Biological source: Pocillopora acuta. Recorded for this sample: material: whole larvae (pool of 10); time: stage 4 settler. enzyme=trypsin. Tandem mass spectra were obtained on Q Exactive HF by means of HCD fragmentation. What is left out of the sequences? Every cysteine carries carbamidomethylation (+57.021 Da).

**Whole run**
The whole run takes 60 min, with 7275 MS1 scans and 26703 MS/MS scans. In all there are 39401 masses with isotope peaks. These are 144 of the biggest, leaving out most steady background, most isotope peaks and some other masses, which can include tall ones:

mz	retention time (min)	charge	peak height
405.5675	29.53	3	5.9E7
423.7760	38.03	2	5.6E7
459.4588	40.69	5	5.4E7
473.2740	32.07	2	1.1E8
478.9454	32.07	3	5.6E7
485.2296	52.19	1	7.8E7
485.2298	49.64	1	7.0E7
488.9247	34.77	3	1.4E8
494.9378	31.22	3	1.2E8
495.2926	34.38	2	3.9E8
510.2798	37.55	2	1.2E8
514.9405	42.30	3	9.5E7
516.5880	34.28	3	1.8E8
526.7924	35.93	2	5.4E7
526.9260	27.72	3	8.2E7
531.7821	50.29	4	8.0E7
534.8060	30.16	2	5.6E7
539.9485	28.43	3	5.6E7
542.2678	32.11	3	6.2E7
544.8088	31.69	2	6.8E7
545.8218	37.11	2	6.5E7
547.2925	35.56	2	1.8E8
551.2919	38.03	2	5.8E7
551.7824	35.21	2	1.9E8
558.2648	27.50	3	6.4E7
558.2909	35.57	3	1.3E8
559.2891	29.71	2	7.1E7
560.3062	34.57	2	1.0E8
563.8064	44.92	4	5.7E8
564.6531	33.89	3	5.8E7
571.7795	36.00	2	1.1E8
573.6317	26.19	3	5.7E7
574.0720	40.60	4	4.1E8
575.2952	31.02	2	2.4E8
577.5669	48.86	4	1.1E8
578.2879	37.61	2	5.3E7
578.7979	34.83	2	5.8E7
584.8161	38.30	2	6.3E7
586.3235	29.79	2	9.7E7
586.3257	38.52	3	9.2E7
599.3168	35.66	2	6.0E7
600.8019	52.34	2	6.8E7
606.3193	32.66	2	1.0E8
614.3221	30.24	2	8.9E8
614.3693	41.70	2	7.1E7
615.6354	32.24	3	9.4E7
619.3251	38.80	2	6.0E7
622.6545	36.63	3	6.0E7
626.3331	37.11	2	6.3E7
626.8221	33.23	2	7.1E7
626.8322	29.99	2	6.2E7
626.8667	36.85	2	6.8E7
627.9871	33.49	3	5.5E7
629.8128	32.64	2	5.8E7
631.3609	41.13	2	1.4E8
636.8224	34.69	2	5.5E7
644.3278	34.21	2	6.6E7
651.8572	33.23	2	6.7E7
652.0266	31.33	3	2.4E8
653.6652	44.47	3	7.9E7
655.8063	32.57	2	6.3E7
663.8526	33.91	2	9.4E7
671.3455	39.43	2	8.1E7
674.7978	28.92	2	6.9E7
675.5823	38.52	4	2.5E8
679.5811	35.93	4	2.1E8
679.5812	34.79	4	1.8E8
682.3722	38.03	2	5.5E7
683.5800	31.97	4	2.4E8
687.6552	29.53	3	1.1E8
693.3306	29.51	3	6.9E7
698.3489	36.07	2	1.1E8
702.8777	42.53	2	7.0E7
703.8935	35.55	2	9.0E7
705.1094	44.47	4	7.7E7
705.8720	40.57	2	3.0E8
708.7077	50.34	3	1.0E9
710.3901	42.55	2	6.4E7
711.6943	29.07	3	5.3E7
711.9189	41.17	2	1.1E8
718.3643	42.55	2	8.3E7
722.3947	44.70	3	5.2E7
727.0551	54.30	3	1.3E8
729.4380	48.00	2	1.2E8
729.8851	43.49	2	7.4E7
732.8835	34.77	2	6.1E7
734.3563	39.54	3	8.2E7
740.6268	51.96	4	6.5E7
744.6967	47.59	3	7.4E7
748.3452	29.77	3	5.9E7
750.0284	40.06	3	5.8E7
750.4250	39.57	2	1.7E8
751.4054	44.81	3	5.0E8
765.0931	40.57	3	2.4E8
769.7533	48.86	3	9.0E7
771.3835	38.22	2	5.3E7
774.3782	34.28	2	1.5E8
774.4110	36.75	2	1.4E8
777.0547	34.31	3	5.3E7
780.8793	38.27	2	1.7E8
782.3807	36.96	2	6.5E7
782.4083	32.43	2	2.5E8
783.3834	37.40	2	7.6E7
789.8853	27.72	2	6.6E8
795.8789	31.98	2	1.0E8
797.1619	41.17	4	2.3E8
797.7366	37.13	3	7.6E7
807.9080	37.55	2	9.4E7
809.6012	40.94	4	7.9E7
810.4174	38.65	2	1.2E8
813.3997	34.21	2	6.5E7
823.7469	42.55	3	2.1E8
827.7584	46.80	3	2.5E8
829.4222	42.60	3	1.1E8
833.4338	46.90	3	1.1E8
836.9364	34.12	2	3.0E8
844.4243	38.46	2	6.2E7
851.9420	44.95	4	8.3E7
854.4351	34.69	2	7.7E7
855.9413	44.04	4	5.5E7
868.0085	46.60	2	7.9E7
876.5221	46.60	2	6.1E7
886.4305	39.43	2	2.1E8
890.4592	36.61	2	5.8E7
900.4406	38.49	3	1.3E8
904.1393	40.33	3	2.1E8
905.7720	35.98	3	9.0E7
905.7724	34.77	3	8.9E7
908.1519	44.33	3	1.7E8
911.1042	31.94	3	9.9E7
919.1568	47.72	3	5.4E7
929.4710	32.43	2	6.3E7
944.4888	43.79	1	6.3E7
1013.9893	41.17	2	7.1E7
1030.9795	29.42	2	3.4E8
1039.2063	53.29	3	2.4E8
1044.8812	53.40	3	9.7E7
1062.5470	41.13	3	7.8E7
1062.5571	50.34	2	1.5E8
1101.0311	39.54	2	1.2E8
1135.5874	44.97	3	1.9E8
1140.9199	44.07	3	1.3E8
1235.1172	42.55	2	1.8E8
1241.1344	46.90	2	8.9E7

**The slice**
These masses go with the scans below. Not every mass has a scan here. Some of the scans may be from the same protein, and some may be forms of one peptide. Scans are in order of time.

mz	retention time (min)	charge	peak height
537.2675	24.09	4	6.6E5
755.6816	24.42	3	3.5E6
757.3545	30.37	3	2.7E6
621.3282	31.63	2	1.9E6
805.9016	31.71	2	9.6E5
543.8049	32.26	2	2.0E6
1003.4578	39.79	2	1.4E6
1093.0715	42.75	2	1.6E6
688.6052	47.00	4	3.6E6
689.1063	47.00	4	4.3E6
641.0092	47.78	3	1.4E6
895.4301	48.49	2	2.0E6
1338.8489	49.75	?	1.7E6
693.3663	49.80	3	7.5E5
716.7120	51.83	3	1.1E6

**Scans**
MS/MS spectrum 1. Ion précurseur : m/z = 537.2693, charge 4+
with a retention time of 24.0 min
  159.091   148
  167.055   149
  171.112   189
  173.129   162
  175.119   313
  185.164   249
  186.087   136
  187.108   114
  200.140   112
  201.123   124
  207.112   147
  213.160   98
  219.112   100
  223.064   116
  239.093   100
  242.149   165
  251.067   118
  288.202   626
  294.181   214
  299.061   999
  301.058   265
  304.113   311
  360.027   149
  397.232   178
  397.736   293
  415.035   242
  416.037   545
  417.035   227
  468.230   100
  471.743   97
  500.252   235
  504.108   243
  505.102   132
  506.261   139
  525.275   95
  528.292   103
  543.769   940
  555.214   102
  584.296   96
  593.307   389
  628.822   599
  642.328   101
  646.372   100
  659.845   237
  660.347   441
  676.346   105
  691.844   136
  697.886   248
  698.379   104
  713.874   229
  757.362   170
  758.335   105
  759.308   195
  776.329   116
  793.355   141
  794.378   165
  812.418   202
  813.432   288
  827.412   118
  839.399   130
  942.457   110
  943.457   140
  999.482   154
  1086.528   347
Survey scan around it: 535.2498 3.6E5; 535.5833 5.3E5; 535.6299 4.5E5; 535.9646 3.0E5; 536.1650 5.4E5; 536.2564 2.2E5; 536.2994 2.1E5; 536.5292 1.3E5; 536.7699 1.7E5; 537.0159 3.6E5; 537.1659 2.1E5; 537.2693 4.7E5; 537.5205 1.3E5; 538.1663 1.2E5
Likeliest peptide: ANSNQGFGIAVSGGKDNPHFK picked at isotope +1 (0.99)
What each peak is:
543.769 y10(2+)
628.822 y12(2+)
593.307 y11(2+)
1086.528 y10
500.252 y9(2+)
713.874 y14(2+)
294.181 y2
759.308 b8-NH3
757.362 y6
242.149 int(GIA)
186.087 b2
776.329 b8
528.292 y4
555.214 b6-NH3
471.743 y8(2+)
584.296 y11-H2O(2+)
525.275 y15(3+)

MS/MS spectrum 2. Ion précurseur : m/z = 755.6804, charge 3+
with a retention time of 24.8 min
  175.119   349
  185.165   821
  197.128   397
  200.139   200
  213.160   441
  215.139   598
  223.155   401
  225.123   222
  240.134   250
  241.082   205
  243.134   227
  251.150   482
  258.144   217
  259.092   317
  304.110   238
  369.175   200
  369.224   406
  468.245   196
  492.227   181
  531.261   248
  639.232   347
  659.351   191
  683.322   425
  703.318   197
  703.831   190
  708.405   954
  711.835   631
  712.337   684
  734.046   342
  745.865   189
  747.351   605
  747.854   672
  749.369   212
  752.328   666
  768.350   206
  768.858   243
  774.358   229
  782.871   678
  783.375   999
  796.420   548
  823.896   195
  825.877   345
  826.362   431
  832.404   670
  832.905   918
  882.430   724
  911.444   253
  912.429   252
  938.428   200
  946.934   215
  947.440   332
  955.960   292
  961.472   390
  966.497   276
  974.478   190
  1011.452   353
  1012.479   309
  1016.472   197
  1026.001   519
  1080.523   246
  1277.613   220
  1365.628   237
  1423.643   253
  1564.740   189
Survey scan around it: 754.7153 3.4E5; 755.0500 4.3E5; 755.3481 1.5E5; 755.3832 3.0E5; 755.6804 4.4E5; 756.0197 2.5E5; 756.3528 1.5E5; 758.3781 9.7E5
Likeliest peptide: DRDHDLPN[+0.9840]GYNEEPELPPR picked at isotope +1 (0.70); else something else (0.30)
What each peak is:
708.405 y6
747.854 y13-H2O(2+)
752.328 b6
369.224 y3
175.119 y1
966.497 y8
1080.523 y9

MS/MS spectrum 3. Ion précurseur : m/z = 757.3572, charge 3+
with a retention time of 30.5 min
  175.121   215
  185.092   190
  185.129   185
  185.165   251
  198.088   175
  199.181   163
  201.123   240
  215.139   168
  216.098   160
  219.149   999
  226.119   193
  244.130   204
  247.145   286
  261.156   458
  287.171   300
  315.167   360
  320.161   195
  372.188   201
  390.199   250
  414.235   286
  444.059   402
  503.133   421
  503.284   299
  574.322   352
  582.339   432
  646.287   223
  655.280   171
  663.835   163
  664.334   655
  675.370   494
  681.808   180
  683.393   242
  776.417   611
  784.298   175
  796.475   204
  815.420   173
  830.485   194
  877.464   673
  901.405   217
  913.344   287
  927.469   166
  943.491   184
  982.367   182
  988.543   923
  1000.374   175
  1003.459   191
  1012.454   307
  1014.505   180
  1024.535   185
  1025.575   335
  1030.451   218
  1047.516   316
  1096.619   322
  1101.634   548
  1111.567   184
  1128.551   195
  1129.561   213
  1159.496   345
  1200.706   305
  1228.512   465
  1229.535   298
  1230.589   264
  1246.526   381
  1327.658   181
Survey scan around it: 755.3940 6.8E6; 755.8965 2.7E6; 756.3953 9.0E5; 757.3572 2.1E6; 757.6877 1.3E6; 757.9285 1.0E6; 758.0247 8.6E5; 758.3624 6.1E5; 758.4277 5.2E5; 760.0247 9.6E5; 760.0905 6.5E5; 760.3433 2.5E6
Likeliest peptide: FVSSDHLDEESFTTTALENK (0.99)
What each peak is:
219.149 a2
877.464 y8
776.417 y7
675.370 y6
1228.512 b11-H2O
261.156 y2
1246.526 b11
574.322 y5
1159.496 b10
1012.454 y18(2+)
503.284 y4
247.145 b2
390.199 y3
1030.451 b9
901.405 b8
244.130 y2-NH3
372.188 y3-H2O
1003.459 y18-H2O(2+)
1024.535 y9
1111.567 y10
655.280 b6-H2O
Probably co-isolated: ASGVVIGTGLNTQIGK (2+), giving b3 216.098, b4 315.167, b5 414.235, y10 988.543, y11 1101.634

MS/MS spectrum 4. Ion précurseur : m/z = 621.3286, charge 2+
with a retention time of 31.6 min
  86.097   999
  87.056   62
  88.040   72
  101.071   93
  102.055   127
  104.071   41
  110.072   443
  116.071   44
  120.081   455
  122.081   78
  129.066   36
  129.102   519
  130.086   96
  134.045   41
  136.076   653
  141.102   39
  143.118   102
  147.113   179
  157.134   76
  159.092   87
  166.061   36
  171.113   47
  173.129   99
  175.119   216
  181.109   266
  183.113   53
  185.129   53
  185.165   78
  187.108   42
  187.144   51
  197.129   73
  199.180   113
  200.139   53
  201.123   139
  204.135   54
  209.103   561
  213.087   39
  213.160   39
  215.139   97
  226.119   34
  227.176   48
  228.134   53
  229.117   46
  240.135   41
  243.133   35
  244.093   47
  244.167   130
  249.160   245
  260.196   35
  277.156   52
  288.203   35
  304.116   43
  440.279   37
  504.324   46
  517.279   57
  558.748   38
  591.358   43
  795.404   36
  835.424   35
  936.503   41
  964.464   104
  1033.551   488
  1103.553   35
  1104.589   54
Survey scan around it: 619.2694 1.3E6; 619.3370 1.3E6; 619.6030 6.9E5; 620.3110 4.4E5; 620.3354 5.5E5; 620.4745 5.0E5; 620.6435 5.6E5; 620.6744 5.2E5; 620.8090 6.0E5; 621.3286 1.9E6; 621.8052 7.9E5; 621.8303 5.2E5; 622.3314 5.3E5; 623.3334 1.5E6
Likeliest peptide: HAPCVEFLIR (0.99)
What each peak is:
86.097 imm(L/I)
209.103 b2
1033.551 y8
120.081 imm(F)
110.072 imm(H)
181.109 a2
175.119 y1
201.123 int(VE-CO)
102.055 imm(E)
199.180 int(LI-CO)
517.279 y8(2+)
1104.589 y9
227.176 int(LI)
229.117 int(VE)
936.503 y7
288.203 y2

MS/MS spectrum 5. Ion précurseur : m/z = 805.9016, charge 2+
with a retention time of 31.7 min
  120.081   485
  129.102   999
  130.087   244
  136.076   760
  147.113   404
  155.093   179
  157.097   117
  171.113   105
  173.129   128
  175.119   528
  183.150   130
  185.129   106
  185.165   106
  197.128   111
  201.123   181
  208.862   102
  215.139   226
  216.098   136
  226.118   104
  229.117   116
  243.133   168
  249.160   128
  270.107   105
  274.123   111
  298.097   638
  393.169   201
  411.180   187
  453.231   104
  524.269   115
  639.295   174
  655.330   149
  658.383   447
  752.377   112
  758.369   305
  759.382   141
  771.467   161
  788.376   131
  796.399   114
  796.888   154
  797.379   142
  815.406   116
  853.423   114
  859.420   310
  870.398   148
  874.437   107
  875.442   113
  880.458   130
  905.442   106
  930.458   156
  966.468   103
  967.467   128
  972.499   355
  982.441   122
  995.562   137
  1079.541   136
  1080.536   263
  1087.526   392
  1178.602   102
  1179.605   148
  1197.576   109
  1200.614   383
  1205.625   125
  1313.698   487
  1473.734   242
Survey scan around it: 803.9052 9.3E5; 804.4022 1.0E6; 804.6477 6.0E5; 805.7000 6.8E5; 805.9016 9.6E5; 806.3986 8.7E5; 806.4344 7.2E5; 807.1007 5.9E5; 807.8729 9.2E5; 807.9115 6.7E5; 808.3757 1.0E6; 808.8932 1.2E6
Likeliest peptide: HCLLDITPEEVER (0.90)
What each peak is:
298.097 b2
175.119 y1
1313.698 y11
1087.526 y9
1200.614 y10
972.499 y8
859.420 y7
758.369 y6
1473.734 y12
393.169 b3-H2O
411.180 b3
639.295 b5
796.888 precursor-H2O(2+)
797.379 precursor-NH3(2+)
524.269 b4
853.423 b7
752.377 b6
270.107 a2

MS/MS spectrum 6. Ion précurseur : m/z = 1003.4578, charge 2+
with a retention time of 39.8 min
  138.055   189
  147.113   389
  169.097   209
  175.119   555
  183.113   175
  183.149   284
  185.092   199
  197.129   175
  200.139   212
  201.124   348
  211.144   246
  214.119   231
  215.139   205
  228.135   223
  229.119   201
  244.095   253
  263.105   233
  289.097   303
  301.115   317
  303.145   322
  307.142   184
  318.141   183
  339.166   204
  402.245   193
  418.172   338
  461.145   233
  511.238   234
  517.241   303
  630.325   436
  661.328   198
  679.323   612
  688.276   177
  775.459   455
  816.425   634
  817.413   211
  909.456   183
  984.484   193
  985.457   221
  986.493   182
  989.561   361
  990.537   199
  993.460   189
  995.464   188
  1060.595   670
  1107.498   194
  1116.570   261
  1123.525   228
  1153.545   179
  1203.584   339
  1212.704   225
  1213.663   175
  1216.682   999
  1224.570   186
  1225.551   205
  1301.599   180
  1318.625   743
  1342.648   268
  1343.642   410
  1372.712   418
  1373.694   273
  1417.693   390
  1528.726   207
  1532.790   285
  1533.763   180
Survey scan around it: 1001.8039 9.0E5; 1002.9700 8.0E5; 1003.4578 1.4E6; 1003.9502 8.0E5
Likeliest peptide: GDQCQVDSNSVSVLVDHF (0.90)
What each peak is:
1318.625 y12
816.425 y7
630.325 y5
1417.693 y13
418.172 y3
303.145 y2
301.115 b3
517.241 y4
1116.570 y10
461.145 b4
1528.726 y14-NH3
1301.599 y12-NH3
688.276 b6

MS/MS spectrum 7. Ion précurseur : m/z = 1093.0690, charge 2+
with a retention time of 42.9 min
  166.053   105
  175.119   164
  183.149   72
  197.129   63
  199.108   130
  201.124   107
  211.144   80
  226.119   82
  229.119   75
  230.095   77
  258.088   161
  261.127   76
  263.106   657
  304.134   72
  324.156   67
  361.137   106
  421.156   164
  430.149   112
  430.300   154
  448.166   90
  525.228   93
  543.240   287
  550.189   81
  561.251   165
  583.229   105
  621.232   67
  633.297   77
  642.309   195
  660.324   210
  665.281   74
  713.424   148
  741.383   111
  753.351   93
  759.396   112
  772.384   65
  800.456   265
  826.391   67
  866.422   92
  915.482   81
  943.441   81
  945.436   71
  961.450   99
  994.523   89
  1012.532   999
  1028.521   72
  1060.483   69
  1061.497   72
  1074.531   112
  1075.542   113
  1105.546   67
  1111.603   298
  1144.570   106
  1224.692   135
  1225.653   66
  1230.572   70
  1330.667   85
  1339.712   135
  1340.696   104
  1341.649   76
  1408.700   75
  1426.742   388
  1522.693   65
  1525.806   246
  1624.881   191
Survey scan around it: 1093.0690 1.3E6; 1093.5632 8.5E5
Likeliest peptide: SGDTSIVVSDIVPDSPADGLLK (0.99)
What each peak is:
1012.532 y10
1426.742 y14
1111.603 y11
543.240 b6-H2O
800.456 y8
1525.806 y15
660.324 b7
642.309 b7-H2O
1624.881 y16
561.251 b6
430.300 y4
713.424 y7
1339.712 y13
1224.692 y12
1075.542 b11 13C
759.396 b8
1074.531 b11
741.383 b8-H2O
201.124 int(SI)
361.137 b4
961.450 b10
448.166 b5
994.523 y10-H2O
943.441 b10-H2O
915.482 y9
229.119 int(DI)
197.129 int(VP)

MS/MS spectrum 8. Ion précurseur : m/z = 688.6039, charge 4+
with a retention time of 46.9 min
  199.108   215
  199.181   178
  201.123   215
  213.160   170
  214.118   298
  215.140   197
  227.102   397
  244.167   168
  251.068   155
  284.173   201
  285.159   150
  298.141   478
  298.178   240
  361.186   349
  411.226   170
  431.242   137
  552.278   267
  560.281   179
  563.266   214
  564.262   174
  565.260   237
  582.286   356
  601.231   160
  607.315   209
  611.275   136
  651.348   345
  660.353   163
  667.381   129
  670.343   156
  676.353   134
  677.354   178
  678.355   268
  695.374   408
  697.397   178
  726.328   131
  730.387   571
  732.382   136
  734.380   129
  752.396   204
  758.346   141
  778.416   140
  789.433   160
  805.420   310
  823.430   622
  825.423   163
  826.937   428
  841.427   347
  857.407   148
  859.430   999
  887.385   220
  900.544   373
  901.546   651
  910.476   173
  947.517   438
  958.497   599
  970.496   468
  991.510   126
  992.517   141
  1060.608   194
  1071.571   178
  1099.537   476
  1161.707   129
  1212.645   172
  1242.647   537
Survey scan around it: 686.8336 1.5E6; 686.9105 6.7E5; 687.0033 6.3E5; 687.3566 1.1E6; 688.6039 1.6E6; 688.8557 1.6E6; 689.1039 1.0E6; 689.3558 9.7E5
Likeliest peptide: LVDSHVTAFEPEAIGNLVEGLEFHK (0.99)
What each peak is:
859.430 y7
823.430 b8
958.497 y8
730.387 y6
1242.647 y11
298.141 int(PEA)
1099.537 b10
970.496 b9
826.937 y15(2+)
227.102 int(EP)
582.286 int(PEAIGN)
841.427 y7-H2O
651.348 b6
805.420 b8-H2O
552.278 b5
201.123 int(VT)
199.108 int(EP-CO)
752.396 b7
284.173 y2
560.281 y4
1071.571 y9
411.226 int(PEAI)
213.160 b2
778.416 y14(2+)
431.242 y3
734.380 b7-H2O
991.510 y18-H2O(2+)

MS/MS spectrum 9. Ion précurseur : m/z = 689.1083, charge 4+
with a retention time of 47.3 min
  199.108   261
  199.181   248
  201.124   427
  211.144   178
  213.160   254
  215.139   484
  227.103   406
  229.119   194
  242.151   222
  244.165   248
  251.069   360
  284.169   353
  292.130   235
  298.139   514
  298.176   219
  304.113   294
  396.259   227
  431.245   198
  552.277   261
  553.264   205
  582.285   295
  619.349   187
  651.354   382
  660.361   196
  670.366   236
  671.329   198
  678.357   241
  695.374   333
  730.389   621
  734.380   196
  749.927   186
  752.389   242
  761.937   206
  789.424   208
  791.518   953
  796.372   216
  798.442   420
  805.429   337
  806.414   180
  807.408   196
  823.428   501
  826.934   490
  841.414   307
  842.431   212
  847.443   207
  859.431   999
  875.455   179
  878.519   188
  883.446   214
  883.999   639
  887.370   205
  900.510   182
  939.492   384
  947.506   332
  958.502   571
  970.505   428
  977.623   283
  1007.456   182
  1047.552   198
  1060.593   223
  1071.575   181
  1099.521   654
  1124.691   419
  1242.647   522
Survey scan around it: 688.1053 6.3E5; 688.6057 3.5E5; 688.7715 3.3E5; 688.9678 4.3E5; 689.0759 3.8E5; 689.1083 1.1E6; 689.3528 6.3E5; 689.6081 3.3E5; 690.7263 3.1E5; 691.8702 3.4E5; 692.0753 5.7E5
Likeliest peptide: LVDSHVTAFEPEAIGNLVEGLEFHK picked at isotope +2 (0.99)
What each peak is:
859.431 y7
1099.521 b10
730.389 y6
958.502 y8
1242.647 y11
298.139 int(PEA)
823.428 b8
826.934 y15(2+)
970.505 b9
651.354 b6
284.169 y2
805.429 b8-H2O
841.414 y7-H2O
582.285 int(PEAIGN)
552.277 b5
213.160 b2
752.389 b7
678.357 y12(2+)
242.151 int(AIG)
431.245 y3
734.380 b7-H2O
1071.575 y9

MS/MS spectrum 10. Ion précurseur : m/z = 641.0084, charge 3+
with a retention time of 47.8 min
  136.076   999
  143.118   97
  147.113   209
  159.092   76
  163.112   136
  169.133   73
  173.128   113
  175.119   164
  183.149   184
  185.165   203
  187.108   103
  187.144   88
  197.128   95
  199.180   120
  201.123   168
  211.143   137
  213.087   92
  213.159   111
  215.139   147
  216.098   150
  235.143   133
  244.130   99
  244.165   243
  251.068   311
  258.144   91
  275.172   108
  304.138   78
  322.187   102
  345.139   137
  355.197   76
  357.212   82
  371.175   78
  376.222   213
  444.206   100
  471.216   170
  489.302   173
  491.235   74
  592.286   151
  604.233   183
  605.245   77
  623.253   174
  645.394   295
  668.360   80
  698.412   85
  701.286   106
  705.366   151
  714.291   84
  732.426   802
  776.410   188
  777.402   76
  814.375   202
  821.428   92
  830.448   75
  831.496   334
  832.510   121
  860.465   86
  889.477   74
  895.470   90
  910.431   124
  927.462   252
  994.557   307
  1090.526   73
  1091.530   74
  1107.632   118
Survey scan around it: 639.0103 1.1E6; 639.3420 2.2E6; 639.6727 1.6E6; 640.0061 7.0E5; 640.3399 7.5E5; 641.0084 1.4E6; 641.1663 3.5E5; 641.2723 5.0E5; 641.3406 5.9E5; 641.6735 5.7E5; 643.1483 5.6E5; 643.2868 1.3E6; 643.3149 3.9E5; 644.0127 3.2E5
Likeliest peptide: TNEVCPLLYVSGVLTQK (0.99)
What each peak is:
136.076 imm(Y)
732.426 y7
831.496 y8
994.557 y9
645.394 y6
927.462 b8
376.222 y3
147.113 y1
185.165 int(VL-CO)
814.375 b7
183.149 int(PL-CO)
604.233 b5
489.302 y4
216.098 b2
215.139 int(LT)
345.139 b3
211.143 int(PL)
910.431 b8-NH3
1107.632 y10
213.159 int(VL)
275.172 y2
701.286 b6
187.108 int(VS)
444.206 b4
244.130 int(VSG)
197.128 int(LT-H2O)
258.144 y2-NH3
187.144 int(LT-CO)
357.212 int(SGVL)
371.175 int(CPL)
1091.530 b9 13C
1090.526 b9

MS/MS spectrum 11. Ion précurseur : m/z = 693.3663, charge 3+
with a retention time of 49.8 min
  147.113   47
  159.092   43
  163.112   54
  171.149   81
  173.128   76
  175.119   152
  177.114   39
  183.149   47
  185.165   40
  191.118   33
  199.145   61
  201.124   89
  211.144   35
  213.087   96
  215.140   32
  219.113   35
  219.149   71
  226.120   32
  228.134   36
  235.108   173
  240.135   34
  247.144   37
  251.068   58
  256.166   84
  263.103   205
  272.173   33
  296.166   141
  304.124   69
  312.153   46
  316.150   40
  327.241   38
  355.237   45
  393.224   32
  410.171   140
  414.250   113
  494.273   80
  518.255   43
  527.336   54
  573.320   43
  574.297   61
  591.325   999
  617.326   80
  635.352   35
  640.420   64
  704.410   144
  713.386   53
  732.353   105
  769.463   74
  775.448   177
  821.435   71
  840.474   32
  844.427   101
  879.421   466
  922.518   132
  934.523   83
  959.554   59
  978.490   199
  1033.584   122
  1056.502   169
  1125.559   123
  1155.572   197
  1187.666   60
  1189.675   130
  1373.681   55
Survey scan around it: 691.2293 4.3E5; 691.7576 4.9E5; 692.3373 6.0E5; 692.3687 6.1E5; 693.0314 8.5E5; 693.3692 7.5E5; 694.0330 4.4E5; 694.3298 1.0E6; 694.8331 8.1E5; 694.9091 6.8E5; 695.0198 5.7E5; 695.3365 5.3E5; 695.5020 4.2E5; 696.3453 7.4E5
Likeliest peptide: DKLLQDMPDVFAIPTAFR picked at isotope +1 (0.99)
What each peak is:
591.325 y5
1155.572 b10
775.448 y7
1056.502 b9
175.119 y1
704.410 y6
296.166 y5(2+)
922.518 y8
844.427 b7
213.087 int(PD)
494.273 y4
219.149 int(VF-CO)
574.297 y5-NH3
1373.681 b12
713.386 b6
183.149 int(IP-CO)
312.153 int(PDV)
355.237 int(LLQ)
573.320 y5-H2O
247.144 int(VF)
211.144 int(IP)
219.113 int(FA)
191.118 int(FA-CO)
393.224 y3
226.120 b2-H2O

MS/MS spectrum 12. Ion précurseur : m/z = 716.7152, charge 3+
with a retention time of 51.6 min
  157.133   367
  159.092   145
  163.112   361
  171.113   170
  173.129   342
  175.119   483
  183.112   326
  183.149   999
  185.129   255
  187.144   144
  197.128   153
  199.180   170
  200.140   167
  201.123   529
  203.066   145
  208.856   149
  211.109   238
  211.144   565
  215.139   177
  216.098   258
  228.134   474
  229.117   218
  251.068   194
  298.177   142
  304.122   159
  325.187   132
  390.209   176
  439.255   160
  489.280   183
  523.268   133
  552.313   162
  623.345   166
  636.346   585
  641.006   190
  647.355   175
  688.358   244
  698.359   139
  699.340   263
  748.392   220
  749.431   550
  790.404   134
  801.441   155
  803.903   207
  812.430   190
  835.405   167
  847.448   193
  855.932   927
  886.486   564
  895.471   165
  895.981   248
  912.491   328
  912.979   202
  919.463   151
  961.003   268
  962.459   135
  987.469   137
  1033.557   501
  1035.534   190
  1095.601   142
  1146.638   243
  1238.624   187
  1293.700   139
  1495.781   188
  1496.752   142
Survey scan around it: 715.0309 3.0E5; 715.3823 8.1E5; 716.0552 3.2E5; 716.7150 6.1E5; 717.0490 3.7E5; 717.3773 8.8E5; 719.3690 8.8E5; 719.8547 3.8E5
Likeliest peptide: LNPISQSDFLFHLFVTNR (0.99)
What each peak is:
183.149 int(PI-CO)
855.932 y14(2+)
636.346 y5
211.144 int(PI)
886.486 y7
749.431 y6
201.123 int(IS)
1033.557 y8
175.119 y1
228.134 b2
173.129 int(IS-CO)
912.491 y15(2+)
183.112 int(IS-H2O)
961.003 y16(2+)
216.098 int(SQ)
1146.638 y9
211.109 b2-NH3
748.392 y12(2+)
803.903 y13-NH3(2+)
641.006 y16(3+)
812.430 y13(2+)
1495.781 y12
489.280 y4
390.209 y3
647.355 y10(2+)
200.140 a2
203.066 int(SD)
298.177 int(PIS)
1293.700 y10
325.187 b3

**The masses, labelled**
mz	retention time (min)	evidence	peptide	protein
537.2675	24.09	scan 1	ANSNQGFGIAVSGGKDNPHFK picked at isotope +1	Tight junction protein ZO-1-like (A0A3M6U6A7)
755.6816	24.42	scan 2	DRDHDLPN[+0.9840]GYNEEPELPPR picked at isotope +1 (uncertain)	Tight junction protein ZO-1-like (A0A3M6U6A7), if the peptide is right
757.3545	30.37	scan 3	FVSSDHLDEESFTTTALENK	Tight junction protein ZO-1-like (A0A3M6U6A7)
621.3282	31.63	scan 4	HAPCVEFLIR	Tight junction protein ZO-1-like (A0A3M6U6A7)
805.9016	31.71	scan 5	HCLLDITPEEVER	Tight junction protein ZO-1-like (A0A3M6U6A7)
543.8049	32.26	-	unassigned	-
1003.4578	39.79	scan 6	GDQCQVDSNSVSVLVDHF	Tight junction protein ZO-1-like (A0A3M6U6A7)
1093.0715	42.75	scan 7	SGDTSIVVSDIVPDSPADGLLK	Tight junction protein ZO-1-like (A0A3M6U6A7)
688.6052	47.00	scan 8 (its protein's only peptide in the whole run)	LVDSHVTAFEPEAIGNLVEGLEFHK	calcium/calmodulin-dependent protein kinase (A0A3M6TPY3) (rests on one peptide)
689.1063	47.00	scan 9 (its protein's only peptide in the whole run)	LVDSHVTAFEPEAIGNLVEGLEFHK picked at isotope +2	calcium/calmodulin-dependent protein kinase (A0A3M6TPY3) (rests on one peptide)
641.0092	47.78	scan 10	TNEVCPLLYVSGVLTQK	Tight junction protein ZO-1-like (A0A3M6U6A7)
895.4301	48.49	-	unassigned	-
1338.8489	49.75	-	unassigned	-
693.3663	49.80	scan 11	DKLLQDMPDVFAIPTAFR picked at isotope +1	Tight junction protein ZO-1-like (A0A3M6U6A7)
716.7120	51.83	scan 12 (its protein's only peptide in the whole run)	LNPISQSDFLFHLFVTNR	Small ribosomal subunit protein mS31 (A0A3M6UKY2) (rests on one peptide)

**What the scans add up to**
- Scans 1, 3, 4, 5, 6, 7, 10 and 11: 8 peptides of Tight junction protein ZO-1-like (pdam_00003908, A0A3M6U6A7, Pocillopora damicornis). These scans cover residues 52-68, 250-292, 750-769, 799-816, 847-859, 1531-1548 and 1654-1663 of its 1708 residues. Scan 2 may belong here too.